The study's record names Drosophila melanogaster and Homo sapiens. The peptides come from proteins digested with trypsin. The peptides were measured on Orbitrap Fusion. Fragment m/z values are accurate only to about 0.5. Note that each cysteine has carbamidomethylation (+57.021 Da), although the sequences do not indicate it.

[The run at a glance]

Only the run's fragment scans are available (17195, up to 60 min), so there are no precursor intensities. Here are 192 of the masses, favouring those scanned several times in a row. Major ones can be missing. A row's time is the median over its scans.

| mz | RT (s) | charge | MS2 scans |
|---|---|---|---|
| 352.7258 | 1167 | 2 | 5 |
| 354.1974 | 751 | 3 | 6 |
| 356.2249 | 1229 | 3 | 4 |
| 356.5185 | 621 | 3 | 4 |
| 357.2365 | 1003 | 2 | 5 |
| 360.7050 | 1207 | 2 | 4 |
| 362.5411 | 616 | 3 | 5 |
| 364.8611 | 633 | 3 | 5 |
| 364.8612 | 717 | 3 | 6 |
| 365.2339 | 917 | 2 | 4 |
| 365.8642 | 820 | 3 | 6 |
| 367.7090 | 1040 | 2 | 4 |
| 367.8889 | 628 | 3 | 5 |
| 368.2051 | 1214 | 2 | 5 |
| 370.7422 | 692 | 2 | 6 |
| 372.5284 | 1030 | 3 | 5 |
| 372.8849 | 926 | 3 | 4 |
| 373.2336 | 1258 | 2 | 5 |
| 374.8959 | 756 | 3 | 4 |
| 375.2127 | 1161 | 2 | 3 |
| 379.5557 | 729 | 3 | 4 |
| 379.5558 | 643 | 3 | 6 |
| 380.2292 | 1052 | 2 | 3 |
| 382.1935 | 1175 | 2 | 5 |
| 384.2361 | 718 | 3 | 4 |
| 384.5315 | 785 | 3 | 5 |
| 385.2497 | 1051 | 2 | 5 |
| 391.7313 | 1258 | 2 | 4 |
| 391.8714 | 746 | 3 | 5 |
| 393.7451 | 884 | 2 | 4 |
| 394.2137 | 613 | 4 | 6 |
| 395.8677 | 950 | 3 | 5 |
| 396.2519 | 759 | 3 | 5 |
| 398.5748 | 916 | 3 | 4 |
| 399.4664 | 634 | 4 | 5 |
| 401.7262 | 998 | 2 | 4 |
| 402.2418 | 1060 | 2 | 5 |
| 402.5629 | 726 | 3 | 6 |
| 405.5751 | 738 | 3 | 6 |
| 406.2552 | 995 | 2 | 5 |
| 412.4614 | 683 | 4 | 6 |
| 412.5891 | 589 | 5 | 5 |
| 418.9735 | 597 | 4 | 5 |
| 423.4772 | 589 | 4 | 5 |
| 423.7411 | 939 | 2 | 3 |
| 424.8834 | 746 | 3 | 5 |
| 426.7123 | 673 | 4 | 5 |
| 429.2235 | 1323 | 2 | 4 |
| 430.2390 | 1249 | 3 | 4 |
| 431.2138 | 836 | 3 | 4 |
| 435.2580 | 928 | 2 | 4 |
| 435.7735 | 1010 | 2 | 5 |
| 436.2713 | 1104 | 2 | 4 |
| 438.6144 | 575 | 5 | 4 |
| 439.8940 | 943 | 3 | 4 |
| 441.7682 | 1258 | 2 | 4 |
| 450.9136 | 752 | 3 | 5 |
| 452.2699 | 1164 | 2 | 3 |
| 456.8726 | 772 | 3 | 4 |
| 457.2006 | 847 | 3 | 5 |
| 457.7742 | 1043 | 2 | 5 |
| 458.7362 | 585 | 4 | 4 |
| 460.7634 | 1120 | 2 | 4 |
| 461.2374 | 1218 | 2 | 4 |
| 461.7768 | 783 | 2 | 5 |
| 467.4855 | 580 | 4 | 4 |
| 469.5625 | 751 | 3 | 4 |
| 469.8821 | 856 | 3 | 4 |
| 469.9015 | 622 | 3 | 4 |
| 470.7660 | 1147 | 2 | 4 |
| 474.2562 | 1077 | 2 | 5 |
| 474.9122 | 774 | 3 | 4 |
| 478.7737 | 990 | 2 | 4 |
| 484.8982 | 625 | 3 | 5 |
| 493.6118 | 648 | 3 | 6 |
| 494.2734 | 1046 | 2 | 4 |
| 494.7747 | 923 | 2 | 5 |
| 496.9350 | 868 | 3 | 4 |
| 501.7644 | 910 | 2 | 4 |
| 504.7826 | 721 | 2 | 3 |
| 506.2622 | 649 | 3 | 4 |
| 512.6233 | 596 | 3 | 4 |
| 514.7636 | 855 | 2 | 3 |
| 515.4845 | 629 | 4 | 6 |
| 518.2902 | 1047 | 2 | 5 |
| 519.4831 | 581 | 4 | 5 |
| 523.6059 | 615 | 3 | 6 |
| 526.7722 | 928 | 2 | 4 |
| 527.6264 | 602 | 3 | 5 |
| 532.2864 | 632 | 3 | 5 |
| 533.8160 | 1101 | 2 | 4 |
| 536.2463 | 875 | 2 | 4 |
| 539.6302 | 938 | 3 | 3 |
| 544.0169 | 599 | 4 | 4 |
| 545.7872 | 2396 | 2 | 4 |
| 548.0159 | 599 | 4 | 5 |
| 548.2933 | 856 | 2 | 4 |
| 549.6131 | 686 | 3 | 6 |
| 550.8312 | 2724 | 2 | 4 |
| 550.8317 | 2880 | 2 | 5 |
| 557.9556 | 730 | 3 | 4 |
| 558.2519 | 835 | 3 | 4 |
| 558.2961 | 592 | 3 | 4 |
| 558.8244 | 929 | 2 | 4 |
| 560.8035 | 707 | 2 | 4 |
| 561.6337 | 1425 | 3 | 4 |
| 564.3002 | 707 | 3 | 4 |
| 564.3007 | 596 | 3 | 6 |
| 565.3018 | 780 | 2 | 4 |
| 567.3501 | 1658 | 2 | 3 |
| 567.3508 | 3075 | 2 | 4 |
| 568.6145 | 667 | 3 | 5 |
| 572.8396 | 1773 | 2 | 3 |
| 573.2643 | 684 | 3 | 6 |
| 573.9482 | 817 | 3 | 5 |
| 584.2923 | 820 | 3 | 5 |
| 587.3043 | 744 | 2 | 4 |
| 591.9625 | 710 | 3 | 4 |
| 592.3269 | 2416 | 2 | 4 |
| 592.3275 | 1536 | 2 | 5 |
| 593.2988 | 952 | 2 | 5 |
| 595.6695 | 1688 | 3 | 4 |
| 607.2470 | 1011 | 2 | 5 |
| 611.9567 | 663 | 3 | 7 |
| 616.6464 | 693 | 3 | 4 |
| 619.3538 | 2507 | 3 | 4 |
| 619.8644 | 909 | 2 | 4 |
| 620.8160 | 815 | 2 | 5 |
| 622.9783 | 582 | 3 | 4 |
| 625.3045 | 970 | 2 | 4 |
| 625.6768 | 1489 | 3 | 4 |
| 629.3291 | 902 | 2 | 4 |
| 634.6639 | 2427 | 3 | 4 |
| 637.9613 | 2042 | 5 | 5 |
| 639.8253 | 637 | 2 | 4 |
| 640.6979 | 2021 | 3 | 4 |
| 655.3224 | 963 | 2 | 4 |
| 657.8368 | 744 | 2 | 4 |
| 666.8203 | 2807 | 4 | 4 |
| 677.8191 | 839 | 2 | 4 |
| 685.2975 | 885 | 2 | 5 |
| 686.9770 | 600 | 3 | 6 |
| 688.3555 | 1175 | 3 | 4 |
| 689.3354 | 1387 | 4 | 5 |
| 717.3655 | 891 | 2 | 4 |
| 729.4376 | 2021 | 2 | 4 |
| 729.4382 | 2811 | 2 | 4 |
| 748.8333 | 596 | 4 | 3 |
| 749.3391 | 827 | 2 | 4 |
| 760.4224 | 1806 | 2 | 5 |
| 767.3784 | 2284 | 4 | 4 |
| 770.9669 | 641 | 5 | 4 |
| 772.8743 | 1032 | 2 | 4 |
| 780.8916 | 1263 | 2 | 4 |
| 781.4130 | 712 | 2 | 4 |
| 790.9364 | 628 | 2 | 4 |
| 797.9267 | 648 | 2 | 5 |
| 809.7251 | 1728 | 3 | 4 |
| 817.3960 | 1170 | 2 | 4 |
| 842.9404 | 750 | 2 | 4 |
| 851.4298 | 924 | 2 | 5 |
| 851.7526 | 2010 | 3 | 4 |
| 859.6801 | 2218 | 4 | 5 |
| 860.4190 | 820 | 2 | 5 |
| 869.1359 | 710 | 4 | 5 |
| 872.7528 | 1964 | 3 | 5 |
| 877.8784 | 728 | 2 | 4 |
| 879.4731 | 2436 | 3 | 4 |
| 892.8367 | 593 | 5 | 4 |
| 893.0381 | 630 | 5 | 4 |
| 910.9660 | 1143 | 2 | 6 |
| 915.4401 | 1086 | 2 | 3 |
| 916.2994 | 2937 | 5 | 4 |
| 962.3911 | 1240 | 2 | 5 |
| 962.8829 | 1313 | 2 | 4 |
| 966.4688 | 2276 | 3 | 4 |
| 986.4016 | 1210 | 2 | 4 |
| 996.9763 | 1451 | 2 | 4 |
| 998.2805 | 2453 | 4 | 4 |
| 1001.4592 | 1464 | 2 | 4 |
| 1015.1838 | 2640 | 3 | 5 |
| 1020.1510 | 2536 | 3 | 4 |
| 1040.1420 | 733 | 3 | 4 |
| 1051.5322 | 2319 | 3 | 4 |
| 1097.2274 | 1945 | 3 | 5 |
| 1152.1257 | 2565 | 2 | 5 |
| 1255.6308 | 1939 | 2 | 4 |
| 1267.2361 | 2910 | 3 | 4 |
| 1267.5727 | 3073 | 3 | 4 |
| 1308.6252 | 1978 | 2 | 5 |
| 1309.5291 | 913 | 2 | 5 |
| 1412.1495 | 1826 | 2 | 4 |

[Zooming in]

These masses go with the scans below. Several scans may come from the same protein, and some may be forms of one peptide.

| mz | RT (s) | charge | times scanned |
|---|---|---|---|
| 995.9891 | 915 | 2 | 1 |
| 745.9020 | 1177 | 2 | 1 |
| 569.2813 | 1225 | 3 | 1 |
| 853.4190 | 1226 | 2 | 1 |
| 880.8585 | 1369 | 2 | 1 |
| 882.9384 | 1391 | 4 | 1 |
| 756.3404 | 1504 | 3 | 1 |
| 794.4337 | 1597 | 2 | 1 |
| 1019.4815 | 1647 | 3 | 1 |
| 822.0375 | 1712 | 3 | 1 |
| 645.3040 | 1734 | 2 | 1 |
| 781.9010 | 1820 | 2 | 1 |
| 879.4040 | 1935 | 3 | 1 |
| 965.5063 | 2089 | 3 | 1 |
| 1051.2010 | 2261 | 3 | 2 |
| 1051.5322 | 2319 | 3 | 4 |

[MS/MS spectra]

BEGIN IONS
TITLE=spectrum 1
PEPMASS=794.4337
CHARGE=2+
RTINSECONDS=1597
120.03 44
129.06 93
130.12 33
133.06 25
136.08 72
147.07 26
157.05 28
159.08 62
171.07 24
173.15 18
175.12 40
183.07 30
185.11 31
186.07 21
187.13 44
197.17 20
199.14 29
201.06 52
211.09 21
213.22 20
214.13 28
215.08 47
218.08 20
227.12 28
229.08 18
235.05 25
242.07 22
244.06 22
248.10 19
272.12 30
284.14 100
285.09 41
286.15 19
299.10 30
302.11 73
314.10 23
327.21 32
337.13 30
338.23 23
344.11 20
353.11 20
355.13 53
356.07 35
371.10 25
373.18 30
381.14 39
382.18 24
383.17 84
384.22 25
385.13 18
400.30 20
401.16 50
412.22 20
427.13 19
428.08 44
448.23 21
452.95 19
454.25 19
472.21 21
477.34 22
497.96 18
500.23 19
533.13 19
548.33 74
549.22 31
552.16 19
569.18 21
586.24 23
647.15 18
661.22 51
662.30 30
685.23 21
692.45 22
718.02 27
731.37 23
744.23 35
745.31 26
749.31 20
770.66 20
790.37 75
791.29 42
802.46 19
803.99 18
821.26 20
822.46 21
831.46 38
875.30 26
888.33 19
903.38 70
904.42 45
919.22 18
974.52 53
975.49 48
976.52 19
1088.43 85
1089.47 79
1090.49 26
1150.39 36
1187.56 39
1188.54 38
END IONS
Likeliest peptide: VDSVVNAIEIGSSGIK (99%)
Source protein: DNA methyltransferase 1-associated protein 1 (DMAP1, Q7K3D8)
Explained peaks:
129.06,y1-H2O
147.07,y1
187.13,a2
215.08,b2
284.14,b3-H2O
302.11,b3
373.18,a4
383.17,b4-H2O
384.22,b4-H2O iso1
401.16,b4
472.21,a5
500.23,b5
548.33,y6
549.22,y6 iso1
586.24,a6
661.22,y7
685.23,b7
790.37,y8
791.29,y8 iso1
903.38,y9
904.42,y9 iso1
974.52,y10
1088.43,y11
1187.56,y12

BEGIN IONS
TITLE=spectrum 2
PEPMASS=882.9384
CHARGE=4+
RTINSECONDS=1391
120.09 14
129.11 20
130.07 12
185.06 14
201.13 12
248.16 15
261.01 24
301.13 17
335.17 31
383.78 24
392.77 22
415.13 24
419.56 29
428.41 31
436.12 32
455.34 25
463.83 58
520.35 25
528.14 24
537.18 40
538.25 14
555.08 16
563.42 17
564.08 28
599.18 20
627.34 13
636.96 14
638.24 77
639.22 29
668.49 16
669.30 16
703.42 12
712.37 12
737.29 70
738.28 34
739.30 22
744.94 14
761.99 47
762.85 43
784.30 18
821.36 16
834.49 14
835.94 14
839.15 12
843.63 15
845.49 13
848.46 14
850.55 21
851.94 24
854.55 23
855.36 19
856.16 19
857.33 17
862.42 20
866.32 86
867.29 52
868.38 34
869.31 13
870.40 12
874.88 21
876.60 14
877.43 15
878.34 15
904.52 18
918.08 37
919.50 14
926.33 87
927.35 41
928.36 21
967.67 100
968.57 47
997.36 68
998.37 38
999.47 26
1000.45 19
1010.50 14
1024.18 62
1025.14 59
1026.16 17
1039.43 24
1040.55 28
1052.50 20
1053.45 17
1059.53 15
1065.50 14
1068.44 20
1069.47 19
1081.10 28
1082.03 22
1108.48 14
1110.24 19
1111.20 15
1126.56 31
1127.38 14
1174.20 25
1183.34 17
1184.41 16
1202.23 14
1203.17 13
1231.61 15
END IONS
Likeliest peptide: TERPVNSAAISPIM(+15.99)DHVVLGGGQDAMEVTTTSTK (99%)
Source protein: Eukaryotic translation initiation factor 3 subunit I (eIF3i, O02195)
Explained peaks:
248.16,y2
335.17,y3
392.77,b7++
428.41,b8++
436.12,y4
463.83,b9++
520.35,b10++
537.18,y5
538.25,y5 iso1
638.24,y6
639.22,y6 iso1
669.30,a6 or b13++
737.29,y7
738.28,y7 iso1
784.30,b7
866.32,y8
867.29,y8 iso1
878.34,parent-H2O++++
918.08,b17++
926.33,b9
927.35,b9 iso1
967.67,b18++
997.36,y9
998.37,y9 iso1
1024.18,b19++
1039.43,b10
1052.50,b20++
1068.44,y10
1081.10,b21++
1108.48,b11-H2O
1126.56,b11
1127.38,b11 iso1
1183.34,y11
1184.41,y11 iso1
1202.23,y23++

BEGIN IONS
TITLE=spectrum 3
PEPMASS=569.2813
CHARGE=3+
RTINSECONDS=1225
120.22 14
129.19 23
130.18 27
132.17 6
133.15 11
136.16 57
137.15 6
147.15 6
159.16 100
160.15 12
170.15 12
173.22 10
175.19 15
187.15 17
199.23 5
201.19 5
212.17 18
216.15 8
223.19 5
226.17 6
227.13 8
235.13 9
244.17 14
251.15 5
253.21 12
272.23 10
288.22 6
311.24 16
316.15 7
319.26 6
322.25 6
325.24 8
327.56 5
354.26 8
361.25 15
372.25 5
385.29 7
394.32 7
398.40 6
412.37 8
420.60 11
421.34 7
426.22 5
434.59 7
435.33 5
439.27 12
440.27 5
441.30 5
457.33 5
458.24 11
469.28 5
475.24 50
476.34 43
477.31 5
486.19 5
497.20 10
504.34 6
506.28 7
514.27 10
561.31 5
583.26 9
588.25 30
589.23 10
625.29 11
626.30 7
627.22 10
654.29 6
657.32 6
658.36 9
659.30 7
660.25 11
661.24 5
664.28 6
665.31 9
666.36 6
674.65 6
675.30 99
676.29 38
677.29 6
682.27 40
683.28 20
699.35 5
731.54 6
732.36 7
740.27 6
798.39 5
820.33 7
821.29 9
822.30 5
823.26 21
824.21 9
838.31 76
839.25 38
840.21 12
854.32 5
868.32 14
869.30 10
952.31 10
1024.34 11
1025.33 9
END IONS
Likeliest peptide: DQKPNVWYSLNGER (99%)
Source protein: Eukaryotic translation initiation factor 3 subunit I (eIF3i, O02195)
Explained peaks:
136.16,Imm-Y
159.16,Imm-W
175.19,y1
216.15,a2
235.13,b4++
244.17,b2
361.25,y3
372.25,b3
458.24,y4-NH3
469.28,b4
475.24,y4
583.26,b5
588.25,y5
589.23,y5 iso1
657.32,y6-H2O
658.36,y6-NH3
665.31,b6-NH3
675.30,y6
676.29,y6 iso1
682.27,b6
683.28,b6 iso1
838.31,y7
839.25,y7 iso1
868.32,b7
869.30,b7 iso1
1024.34,y8
1025.33,y8 iso1

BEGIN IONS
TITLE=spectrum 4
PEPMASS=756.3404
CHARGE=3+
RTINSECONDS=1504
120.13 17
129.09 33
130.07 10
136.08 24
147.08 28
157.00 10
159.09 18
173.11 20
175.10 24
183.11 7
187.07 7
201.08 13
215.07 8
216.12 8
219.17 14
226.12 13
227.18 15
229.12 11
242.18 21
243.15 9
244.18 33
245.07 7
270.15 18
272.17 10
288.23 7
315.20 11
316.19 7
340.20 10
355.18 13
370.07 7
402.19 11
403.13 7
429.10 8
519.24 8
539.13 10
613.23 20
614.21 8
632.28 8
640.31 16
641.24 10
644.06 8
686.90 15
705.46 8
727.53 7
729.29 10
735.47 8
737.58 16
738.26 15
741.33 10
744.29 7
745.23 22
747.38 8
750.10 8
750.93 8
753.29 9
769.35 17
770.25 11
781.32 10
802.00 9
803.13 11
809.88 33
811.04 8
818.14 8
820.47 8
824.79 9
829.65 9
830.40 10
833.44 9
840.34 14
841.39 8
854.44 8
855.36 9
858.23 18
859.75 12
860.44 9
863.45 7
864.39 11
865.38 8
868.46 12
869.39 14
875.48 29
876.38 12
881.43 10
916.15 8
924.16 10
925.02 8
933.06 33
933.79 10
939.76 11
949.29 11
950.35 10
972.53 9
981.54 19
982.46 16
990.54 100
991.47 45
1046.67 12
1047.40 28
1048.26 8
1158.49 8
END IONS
Likeliest peptide: SSIDDMMDRFNDSITHSAPK (99%)
Source protein: FI09619p (Mad1, Q7KND8)
Explained peaks:
120.13,Imm-F
129.09,y1-H2O
147.08,y1 or a2
157.00,b2-H2O
175.10,b2
226.12,y2-H2O
227.18,y2-NH3
244.18,y2
270.15,b3-H2O or y5++
288.23,b3
315.20,y3
402.19,y4
539.13,y5
640.31,y6
686.90,y12++
705.46,b12-H2O++
727.53,y19+++
735.47,y7-H2O or y13-H2O++
744.29,y13++
753.29,y7
809.88,y14++
840.34,y8
841.39,y8 iso1
875.48,y15++
933.06,y16++
990.54,y17++

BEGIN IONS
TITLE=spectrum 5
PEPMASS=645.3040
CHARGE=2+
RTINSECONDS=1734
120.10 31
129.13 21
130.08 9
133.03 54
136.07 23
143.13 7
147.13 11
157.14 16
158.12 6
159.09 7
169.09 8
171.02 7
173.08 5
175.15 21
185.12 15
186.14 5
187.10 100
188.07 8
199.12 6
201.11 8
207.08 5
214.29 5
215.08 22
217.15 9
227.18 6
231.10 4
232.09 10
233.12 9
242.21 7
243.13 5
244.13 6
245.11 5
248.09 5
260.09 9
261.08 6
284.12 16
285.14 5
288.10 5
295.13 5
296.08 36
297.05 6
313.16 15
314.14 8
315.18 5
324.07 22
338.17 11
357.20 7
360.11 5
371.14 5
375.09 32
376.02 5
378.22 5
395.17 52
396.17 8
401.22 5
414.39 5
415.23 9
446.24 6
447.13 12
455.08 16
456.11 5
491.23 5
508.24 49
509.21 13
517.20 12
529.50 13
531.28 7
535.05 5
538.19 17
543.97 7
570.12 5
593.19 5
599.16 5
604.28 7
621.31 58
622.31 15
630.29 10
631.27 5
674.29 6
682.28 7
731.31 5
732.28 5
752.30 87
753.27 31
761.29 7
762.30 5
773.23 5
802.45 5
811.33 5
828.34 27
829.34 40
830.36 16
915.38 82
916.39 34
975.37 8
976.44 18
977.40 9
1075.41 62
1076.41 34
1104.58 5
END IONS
Likeliest peptide: DVCYMLLGYR (99%)
Source protein: FI09619p (Mad1, Q7KND8)
Explained peaks:
136.07,Imm-Y
157.14,y1-H2O
175.15,y1
187.10,a2
215.08,b2
338.17,y2
357.20,b3-H2O
375.09,b3
376.02,b3 iso1
378.22,y3-NH3
395.17,y3
396.17,y3 iso1
491.23,y4-NH3
508.24,y4
509.21,y4 iso1
538.19,b4
604.28,y5-NH3
621.31,y5
622.31,y5 iso1
752.30,y6
753.27,y6 iso1
915.38,y7
916.39,y7 iso1
1075.41,y8
1076.41,y8 iso1

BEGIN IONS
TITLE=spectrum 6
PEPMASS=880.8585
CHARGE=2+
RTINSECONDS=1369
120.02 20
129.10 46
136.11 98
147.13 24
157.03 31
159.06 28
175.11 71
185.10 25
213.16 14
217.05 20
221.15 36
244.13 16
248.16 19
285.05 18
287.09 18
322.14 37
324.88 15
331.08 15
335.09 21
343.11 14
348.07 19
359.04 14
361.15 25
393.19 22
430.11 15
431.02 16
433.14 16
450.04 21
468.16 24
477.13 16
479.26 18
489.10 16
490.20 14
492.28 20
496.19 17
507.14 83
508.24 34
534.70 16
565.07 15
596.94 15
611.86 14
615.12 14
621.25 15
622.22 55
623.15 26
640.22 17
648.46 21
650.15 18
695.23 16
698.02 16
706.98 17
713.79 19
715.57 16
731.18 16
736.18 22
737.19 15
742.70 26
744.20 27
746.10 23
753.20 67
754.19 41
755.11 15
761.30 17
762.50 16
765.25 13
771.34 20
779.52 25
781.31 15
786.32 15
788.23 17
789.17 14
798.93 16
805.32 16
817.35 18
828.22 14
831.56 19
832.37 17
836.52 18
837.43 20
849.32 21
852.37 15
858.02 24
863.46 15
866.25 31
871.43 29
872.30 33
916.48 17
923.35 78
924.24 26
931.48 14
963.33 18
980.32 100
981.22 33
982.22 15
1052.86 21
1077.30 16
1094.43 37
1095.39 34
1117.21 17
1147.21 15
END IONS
Likeliest peptide: YGNN(+0.98)GCNGGLMDNAFR (90%)
Source protein: Cathepsin L1 (CtsL1, Q95029)
Explained peaks:
120.02,Imm-F
157.03,y1-H2O
175.11,y1
221.15,b2
322.14,y2
335.09,b3
393.19,y3
433.14,b4-NH3
450.04,b4
489.10,b5-H2O or y4-H2O
507.14,b5 or y4
622.22,y5
623.15,y5 iso1
650.15,b6-NH3
753.20,y6
754.19,y6 iso1
781.31,b7
849.32,y7-NH3
866.25,y7
923.35,y8
924.24,y8 iso1
980.32,y9
981.22,y9 iso1
1094.43,y10

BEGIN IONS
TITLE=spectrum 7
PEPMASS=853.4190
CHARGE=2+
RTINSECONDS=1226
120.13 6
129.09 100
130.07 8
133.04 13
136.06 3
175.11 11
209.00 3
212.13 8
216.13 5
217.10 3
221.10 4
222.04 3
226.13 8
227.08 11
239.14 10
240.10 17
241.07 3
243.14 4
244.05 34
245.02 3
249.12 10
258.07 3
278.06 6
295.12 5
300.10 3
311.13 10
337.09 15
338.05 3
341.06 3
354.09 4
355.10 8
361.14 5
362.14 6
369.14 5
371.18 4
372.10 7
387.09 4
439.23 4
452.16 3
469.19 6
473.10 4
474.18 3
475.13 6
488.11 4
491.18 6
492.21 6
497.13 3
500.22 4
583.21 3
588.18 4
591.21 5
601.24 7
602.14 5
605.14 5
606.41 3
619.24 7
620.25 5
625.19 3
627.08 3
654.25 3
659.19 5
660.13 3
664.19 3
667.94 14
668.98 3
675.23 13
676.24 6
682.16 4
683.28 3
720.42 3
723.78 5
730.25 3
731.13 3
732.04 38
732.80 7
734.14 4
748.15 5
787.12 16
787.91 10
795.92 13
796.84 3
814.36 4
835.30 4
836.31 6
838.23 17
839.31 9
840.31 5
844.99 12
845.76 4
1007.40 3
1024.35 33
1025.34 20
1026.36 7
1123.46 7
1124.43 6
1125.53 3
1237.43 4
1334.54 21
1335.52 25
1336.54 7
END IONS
The same neutral mass as scan 3, in a different charge state and at about the same time. Recurring here: scan 3's b6, y1, y3, y4, y5, y6, y7 and y8.
Likeliest peptide: DQKPNVWYSLNGER (99%)
Source protein: Eukaryotic translation initiation factor 3 subunit I (eIF3i, O02195)
Explained peaks:
136.06,Imm-Y
175.11,y1
227.08,b2-NH3
244.05,b2
354.09,b3-H2O
355.10,b3-NH3
361.14,y3
372.10,b3
452.16,b4-NH3
469.19,b4
475.13,y4
583.21,b5
588.18,y5
619.24,y10++
654.25,a6
667.94,y11++
675.23,y6
676.24,y6 iso1
682.16,b6
732.04,y12++
795.92,y13++
838.23,y7
839.31,y7 iso1
1007.40,y8-NH3
1024.35,y8
1025.34,y8 iso1
1123.46,y9
1124.43,y9 iso1
1237.43,y10
1334.54,y11

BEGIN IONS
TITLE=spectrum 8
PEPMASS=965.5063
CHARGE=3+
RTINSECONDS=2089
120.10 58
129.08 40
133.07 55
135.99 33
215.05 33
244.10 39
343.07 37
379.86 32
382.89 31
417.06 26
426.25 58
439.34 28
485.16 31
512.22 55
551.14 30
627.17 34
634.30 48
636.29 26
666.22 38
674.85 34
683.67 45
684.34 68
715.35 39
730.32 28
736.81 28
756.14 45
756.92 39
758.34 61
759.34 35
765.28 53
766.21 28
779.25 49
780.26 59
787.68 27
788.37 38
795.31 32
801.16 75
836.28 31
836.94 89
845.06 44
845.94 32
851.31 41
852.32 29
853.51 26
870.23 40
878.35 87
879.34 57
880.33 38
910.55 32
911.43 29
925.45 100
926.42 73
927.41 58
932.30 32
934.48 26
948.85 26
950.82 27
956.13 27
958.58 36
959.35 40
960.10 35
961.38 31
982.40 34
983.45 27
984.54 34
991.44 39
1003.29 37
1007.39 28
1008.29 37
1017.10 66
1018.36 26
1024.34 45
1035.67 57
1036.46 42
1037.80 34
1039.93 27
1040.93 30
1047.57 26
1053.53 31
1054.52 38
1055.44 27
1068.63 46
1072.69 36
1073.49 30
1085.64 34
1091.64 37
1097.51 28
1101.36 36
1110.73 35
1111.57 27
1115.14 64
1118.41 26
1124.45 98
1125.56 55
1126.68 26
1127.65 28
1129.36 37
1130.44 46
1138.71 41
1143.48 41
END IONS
Likeliest peptide: HVFQPDATQQDVYAAVAQPLVENLLK (99%)
Source protein: Kinesin-like protein (pav, Q8SXT9)
Explained peaks:
120.10,Imm-F
135.99,Imm-Y
512.22,b4
683.67,y13++ or b12++
715.35,y6
765.28,b13++ or y14++
795.31,b7
801.16,b14++
836.28,b15++
925.45,y8
926.42,y8 iso1
1007.39,b9-NH3
1024.34,b9
1053.53,y9
1124.45,y10
1125.56,y10 iso1
1143.48,y21++

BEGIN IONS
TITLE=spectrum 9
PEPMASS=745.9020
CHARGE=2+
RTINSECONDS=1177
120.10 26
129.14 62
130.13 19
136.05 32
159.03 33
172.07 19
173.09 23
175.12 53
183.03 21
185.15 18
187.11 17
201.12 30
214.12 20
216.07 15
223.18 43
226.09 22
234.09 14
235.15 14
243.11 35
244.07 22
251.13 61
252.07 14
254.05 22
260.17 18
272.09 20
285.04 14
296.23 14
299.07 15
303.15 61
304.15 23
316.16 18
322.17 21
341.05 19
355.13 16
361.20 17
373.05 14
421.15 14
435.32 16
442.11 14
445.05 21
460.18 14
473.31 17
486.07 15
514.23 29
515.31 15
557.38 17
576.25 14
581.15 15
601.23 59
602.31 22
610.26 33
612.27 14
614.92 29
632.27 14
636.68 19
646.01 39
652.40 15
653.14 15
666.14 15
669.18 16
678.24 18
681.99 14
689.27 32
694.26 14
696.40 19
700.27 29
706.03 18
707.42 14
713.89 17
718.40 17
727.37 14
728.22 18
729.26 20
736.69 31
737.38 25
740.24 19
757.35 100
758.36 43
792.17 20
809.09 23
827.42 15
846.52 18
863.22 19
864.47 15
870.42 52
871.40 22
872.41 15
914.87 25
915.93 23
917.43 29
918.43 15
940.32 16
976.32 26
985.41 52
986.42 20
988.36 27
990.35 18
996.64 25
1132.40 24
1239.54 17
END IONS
Likeliest peptide: LSASFDLGVSPNKR (99%)
Source protein: FI09619p (Mad1, Q7KND8)
Explained peaks:
120.10,Imm-F
173.09,a2
175.12,y1
183.03,b2-H2O
201.12,b2
254.05,b3-H2O
272.09,b3
303.15,y2
341.05,b4-H2O
514.23,y4
601.23,y5
602.31,y5 iso1
610.26,y11++
646.01,y12++
689.27,y13++
700.27,y6
736.69,parent-H2O++
757.35,y7
758.36,y7 iso1
870.42,y8
871.40,y8 iso1
985.41,y9
986.42,y9 iso1
1132.40,y10

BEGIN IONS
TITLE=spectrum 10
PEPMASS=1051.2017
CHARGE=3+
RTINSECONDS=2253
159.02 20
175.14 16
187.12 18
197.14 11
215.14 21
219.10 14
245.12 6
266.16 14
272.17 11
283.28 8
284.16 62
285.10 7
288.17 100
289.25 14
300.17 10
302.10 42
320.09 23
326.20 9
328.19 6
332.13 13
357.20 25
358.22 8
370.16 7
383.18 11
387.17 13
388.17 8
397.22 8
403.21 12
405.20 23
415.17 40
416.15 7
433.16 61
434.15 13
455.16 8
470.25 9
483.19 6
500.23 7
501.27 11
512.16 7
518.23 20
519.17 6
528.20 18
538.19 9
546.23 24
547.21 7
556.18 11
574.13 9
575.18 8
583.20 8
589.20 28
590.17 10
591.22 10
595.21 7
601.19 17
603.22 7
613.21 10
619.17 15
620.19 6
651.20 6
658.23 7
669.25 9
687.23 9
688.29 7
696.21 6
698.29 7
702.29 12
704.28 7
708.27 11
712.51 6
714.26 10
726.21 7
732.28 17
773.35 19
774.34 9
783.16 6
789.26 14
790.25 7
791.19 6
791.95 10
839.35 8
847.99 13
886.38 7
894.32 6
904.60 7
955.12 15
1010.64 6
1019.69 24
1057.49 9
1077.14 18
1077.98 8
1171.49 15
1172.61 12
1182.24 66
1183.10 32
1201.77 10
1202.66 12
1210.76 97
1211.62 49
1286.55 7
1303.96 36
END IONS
Likeliest peptide: ITSMLWGPLDETIITGHDNGNIAIWDIR (99%)
Source protein: Eukaryotic translation initiation factor 3 subunit I (eIF3i, O02195)
Explained peaks:
159.02,Imm-W
175.14,y1
187.12,a2
215.14,b2
284.16,b3-H2O
288.17,y2
302.10,b3
387.17,y6++
403.21,y3
405.20,a4
415.17,b4-H2O
416.15,b4-H2O iso1
433.16,b4
434.15,b4 iso1
518.23,a5
528.20,b5-H2O or y14+++
546.23,b5
547.21,b5 iso1
589.20,y4
590.17,y4 iso1
702.29,y5
704.28,a6
714.26,b6-H2O
732.28,b6
773.35,y6
774.34,y6 iso1
789.26,b7
790.25,b7 iso1
847.99,y15++
904.60,y16++
955.12,y17++
1010.64,y18-H2O++
1019.69,y18++
1057.49,y9
1077.14,y19++
1171.49,y10
1172.61,y10 iso1
1182.24,y21++
1210.76,y22++
1286.55,y11
1303.96,y23++

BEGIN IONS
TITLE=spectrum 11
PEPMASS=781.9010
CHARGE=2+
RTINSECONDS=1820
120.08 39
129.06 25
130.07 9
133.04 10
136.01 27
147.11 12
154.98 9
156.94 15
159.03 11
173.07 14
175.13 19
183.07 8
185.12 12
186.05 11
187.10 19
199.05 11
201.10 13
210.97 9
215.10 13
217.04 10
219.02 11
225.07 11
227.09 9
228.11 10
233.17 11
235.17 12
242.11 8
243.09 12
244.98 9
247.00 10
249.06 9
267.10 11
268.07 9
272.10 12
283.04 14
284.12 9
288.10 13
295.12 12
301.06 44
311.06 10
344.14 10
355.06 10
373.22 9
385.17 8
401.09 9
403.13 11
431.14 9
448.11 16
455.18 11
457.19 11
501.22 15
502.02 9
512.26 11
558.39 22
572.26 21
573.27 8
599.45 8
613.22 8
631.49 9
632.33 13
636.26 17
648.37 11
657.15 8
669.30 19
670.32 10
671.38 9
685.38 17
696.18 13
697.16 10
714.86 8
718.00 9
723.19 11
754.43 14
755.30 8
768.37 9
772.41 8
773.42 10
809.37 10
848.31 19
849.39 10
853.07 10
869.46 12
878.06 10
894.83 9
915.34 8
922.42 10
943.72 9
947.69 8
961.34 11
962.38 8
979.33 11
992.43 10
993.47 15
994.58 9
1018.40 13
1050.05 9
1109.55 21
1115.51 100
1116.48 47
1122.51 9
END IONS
Likeliest peptide: N(+0.98)GQFPGLYIATGPAR (95%)
Source protein: DNA-directed RNA polymerase I subunit RPA2 (Polr1B, P20028)
Explained peaks:
120.08,Imm-F
136.01,Imm-Y
154.98,b2-H2O
173.07,b2
175.13,y1
228.11,y2-H2O
283.04,b3-H2O
301.06,b3
431.14,b4-NH3
448.11,b4
501.22,y5
558.39,y11++
572.26,y6
573.27,y6 iso1
685.38,y7
1115.51,y11
1116.48,y11 iso1

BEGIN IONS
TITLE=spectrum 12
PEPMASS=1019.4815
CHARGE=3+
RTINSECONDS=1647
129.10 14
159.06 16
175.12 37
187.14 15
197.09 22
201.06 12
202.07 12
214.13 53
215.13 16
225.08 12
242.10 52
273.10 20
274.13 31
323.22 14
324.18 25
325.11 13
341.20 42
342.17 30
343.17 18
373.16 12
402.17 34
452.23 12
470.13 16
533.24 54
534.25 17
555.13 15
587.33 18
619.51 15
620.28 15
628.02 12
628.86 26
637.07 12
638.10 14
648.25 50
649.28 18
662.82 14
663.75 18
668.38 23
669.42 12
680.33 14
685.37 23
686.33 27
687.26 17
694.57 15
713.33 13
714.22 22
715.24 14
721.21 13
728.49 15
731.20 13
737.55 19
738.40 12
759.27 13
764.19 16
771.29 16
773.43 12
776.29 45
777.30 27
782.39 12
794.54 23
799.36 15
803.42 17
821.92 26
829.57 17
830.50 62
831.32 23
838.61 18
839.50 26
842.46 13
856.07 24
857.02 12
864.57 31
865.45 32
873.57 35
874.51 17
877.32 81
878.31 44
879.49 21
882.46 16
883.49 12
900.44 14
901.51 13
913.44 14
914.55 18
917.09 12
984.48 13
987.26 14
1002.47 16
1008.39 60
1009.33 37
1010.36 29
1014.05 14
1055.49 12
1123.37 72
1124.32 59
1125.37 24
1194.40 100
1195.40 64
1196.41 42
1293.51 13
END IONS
Likeliest peptide: QLVENFDKDTTLSNASVADMTQDMQVR (99%)
Source protein: FI09619p (Mad1, Q7KND8)
Explained peaks:
175.12,y1
214.13,a2
225.08,b2-NH3
242.10,b2
274.13,y2
324.18,b3-NH3
341.20,b3
402.17,y3
452.23,b4-H2O
470.13,b4
533.24,y4
534.25,y4 iso1
648.25,y5
649.28,y5 iso1
713.33,b6-H2O
759.27,y6-NH3
776.29,y6
777.30,y6 iso1
803.42,b14++
873.57,b16-H2O++
877.32,y7
878.31,y7 iso1
882.46,b16++
984.48,y18++
1008.39,y8
1009.33,y8 iso1
1123.37,y9
1124.32,y9 iso1
1194.40,y10
1195.40,y10 iso1
1293.51,y11

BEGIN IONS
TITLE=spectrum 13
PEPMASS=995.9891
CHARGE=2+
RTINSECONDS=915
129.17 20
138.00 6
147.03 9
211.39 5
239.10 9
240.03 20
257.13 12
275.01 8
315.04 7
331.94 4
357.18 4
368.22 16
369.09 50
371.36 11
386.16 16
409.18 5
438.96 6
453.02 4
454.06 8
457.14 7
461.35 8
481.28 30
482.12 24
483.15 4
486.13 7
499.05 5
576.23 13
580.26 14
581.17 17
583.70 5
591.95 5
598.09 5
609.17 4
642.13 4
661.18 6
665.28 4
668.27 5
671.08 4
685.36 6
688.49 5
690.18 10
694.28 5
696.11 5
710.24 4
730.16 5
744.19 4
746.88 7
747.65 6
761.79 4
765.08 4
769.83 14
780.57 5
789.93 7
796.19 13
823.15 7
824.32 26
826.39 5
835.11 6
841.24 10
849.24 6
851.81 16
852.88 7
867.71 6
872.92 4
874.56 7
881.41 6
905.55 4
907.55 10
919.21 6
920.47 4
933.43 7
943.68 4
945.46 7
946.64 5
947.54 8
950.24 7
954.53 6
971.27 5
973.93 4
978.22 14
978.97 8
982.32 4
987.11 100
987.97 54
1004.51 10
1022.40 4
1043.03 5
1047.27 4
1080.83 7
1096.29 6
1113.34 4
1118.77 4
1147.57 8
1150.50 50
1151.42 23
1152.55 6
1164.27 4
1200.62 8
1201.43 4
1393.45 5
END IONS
Likeliest peptide: QQELVNEPAGEGYDSVKK (99%)
Source protein: FI09619p (Mad1, Q7KND8)
Explained peaks:
147.03,y1
239.10,b2-H2O
240.03,b2-NH3
257.13,b2
275.01,y2
357.18,y3-NH3
368.22,b3-H2O
369.09,b3-NH3
386.16,b3
461.35,y4
481.28,b4-H2O
499.05,b4
576.23,y5
580.26,b5-H2O
581.17,b5-NH3
598.09,b5
694.28,b6-H2O
796.19,y7
824.32,b7-NH3
841.24,b7
920.47,b8-H2O
982.32,y9
987.11,parent-H2O++
1150.50,y11
1151.42,y11 iso1
1393.45,y13

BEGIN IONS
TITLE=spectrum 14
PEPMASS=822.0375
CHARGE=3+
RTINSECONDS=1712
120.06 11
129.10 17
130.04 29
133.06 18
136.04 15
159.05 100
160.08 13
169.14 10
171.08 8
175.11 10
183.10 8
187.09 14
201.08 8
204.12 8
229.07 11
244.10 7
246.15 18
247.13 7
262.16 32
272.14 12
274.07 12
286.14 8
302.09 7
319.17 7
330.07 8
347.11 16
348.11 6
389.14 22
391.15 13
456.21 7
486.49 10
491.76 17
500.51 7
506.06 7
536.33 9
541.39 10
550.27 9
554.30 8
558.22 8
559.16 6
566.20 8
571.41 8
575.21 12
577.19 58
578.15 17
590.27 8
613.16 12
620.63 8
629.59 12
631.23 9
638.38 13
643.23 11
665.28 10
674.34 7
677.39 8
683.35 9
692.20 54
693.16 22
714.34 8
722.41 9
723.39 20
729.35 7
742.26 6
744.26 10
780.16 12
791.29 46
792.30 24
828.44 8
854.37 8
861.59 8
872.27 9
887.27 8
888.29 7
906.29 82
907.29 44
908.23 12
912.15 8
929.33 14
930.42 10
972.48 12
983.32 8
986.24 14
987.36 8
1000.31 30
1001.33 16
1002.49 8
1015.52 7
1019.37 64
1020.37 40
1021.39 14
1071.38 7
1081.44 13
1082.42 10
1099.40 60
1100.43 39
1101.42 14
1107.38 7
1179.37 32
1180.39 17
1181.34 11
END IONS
Likeliest peptide: LGTYDGHQGAVWCLDVDWESR (99%)
Source protein: Eukaryotic translation initiation factor 3 subunit I (eIF3i, O02195)
Explained peaks:
136.04,Imm-Y
159.05,Imm-W
171.08,b2
175.11,y1
262.16,y2
272.14,b3
391.15,y3
491.76,b10-H2O++
550.27,b11++ or b5
577.19,y4
578.15,y4 iso1
590.27,y9++
643.23,b12++
683.35,y10++
692.20,y5
693.16,y5 iso1
714.34,b13-H2O++
723.39,b13++
744.26,b7
791.29,y6
792.30,y6 iso1
828.44,b15-H2O++
872.27,b8
887.27,b16++
906.29,y7
907.29,y7 iso1
929.33,b9 or y15++
983.32,b10-NH3
1000.31,b10
1001.33,b10 iso1
1015.52,y17++
1019.37,y8
1020.37,y8 iso1
1081.44,b11-H2O
1082.42,b11-H2O iso1
1099.40,b11
1100.43,b11 iso1
1179.37,y9
1180.39,y9 iso1

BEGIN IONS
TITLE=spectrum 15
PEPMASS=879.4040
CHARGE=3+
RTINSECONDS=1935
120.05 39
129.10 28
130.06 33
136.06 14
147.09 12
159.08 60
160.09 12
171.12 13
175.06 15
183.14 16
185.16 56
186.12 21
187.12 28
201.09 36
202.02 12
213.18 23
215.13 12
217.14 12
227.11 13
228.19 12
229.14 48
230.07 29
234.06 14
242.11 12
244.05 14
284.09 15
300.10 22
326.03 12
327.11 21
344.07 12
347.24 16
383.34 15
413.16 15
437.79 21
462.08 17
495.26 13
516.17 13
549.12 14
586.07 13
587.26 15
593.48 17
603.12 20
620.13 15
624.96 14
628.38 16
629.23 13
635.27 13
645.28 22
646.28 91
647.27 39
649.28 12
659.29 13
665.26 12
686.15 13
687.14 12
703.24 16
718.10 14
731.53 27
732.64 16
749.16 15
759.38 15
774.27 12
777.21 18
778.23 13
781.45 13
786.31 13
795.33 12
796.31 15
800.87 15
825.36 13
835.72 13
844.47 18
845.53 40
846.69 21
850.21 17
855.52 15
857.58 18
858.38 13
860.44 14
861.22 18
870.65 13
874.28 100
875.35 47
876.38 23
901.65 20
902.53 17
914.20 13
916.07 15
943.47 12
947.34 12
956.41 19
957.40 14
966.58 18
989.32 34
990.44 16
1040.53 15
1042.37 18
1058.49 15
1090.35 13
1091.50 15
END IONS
Likeliest peptide: IDADTALNHDFFWTDPMPSDLSK (99%)
Source protein: Cyclin-dependent kinase 9 (Cdk9, O17432)
Explained peaks:
120.05,Imm-F
130.06,y1-NH3
147.09,y1
159.08,Imm-W
201.09,a2
229.14,b2
234.06,y2
300.10,b3
347.24,y3
462.08,y4
516.17,b5
549.12,y5
587.26,b6
646.28,y6
647.27,y6 iso1
777.21,y7
796.31,b8-H2O
874.28,y8
875.35,y8 iso1
989.32,y9
990.44,y9 iso1
1090.35,y10

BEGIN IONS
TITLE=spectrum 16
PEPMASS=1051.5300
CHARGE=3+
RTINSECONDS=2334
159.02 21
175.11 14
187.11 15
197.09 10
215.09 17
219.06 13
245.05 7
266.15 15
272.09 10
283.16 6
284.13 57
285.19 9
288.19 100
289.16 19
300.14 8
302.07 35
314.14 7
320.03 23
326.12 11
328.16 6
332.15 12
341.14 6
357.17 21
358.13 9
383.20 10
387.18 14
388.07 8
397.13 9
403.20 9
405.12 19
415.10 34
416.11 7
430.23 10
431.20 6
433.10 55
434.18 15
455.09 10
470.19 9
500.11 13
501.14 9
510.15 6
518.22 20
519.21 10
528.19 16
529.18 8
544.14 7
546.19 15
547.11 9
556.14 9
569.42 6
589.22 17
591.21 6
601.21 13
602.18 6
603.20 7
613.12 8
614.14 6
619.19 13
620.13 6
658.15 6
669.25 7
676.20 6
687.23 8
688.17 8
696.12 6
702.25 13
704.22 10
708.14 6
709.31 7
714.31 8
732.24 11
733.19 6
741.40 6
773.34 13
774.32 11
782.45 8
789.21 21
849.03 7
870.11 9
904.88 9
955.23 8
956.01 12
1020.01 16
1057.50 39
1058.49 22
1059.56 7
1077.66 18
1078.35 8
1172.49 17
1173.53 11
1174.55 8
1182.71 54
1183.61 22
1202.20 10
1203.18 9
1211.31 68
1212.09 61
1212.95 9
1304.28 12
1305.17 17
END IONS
Relative to scan 10, the neutral mass is about 0.98 Da heavier. Recurring here: that scan's y5, y6, y6++, y9, y16++, y18++, y21++ and y23++.
Likeliest peptide: ITSMLWGPLDETIITGHDN(+0.98)GNIAIWDIR (80%) or ITSMLWGPLDETIITGHDNGN(+0.98)IAIWDIR (15%)
The peaks do not settle the modification site.
Source protein: Eukaryotic translation initiation factor 3 subunit I (eIF3i, O02195)
Explained peaks for the leading candidate:
159.02,Imm-W
175.11,y1
187.11,a2
197.09,b2-H2O
215.09,b2
284.13,b3-H2O
288.19,y2
302.07,b3
387.18,y6++
403.20,y3
405.12,a4
415.10,b4-H2O
416.11,b4-H2O iso1
433.10,b4
434.18,b4 iso1
518.22,a5
528.19,b5-H2O or y14+++
546.19,b5
589.22,y4
702.25,y5
714.31,b6-H2O
732.24,b6
733.19,b6 iso1
741.40,y13++
773.34,y6
904.88,y16++
1020.01,y18++
1057.50,y9
1058.49,y9 iso1
1077.66,y19++
1172.49,y10
1173.53,y10 iso1
1182.71,y21++
1202.20,y22-H2O++
1211.31,y22++
1304.28,y23++

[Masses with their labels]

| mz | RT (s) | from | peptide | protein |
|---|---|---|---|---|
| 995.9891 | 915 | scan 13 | QQELVNEPAGEGYDSVKK | Mad1 |
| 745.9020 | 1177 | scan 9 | LSASFDLGVSPNKR | Mad1 |
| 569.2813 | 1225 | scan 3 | DQKPNVWYSLNGER | eIF3i |
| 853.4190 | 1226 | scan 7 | DQKPNVWYSLNGER | eIF3i |
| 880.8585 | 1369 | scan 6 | YGNN(+0.98)GCNGGLMDNAFR | CtsL1 |
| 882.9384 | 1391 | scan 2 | TERPVNSAAISPIM(+15.99)DHVVLGGGQDAMEVTTTSTK | eIF3i |
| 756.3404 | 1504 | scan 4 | SSIDDMMDRFNDSITHSAPK | Mad1 |
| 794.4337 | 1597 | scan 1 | VDSVVNAIEIGSSGIK | DMAP1 |
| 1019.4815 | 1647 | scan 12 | QLVENFDKDTTLSNASVADMTQDMQVR | Mad1 |
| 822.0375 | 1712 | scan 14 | LGTYDGHQGAVWCLDVDWESR | eIF3i |
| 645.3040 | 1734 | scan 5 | DVCYMLLGYR | Mad1 |
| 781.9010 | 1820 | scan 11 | N(+0.98)GQFPGLYIATGPAR | Polr1B |
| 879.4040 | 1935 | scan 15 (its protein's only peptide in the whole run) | IDADTALNHDFFWTDPMPSDLSK | Cdk9 (rests on one peptide) |
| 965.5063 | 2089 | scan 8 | HVFQPDATQQDVYAAVAQPLVENLLK | pav |
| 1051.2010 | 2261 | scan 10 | ITSMLWGPLDETIITGHDNGNIAIWDIR | eIF3i |
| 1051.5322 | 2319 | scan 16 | ITSMLWGPLDETIITGHDN(+0.98)GNIAIWDIR (site uncertain) | eIF3i |

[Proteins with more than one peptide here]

- Scans 2, 3, 7, 10, 14 and 16: 4 peptides of Eukaryotic translation initiation factor 3 subunit I (eIF3i, O02195). These scans cover residues 31-65, 150-177 and 230-263 of its 326 residues.
- Scans 4, 5, 9, 12 and 13: 5 peptides of FI09619p (Mad1, Q7KND8). These scans cover residues 6-25, 32-45, 442-468, 497-514 and 643-652 of its 730 residues.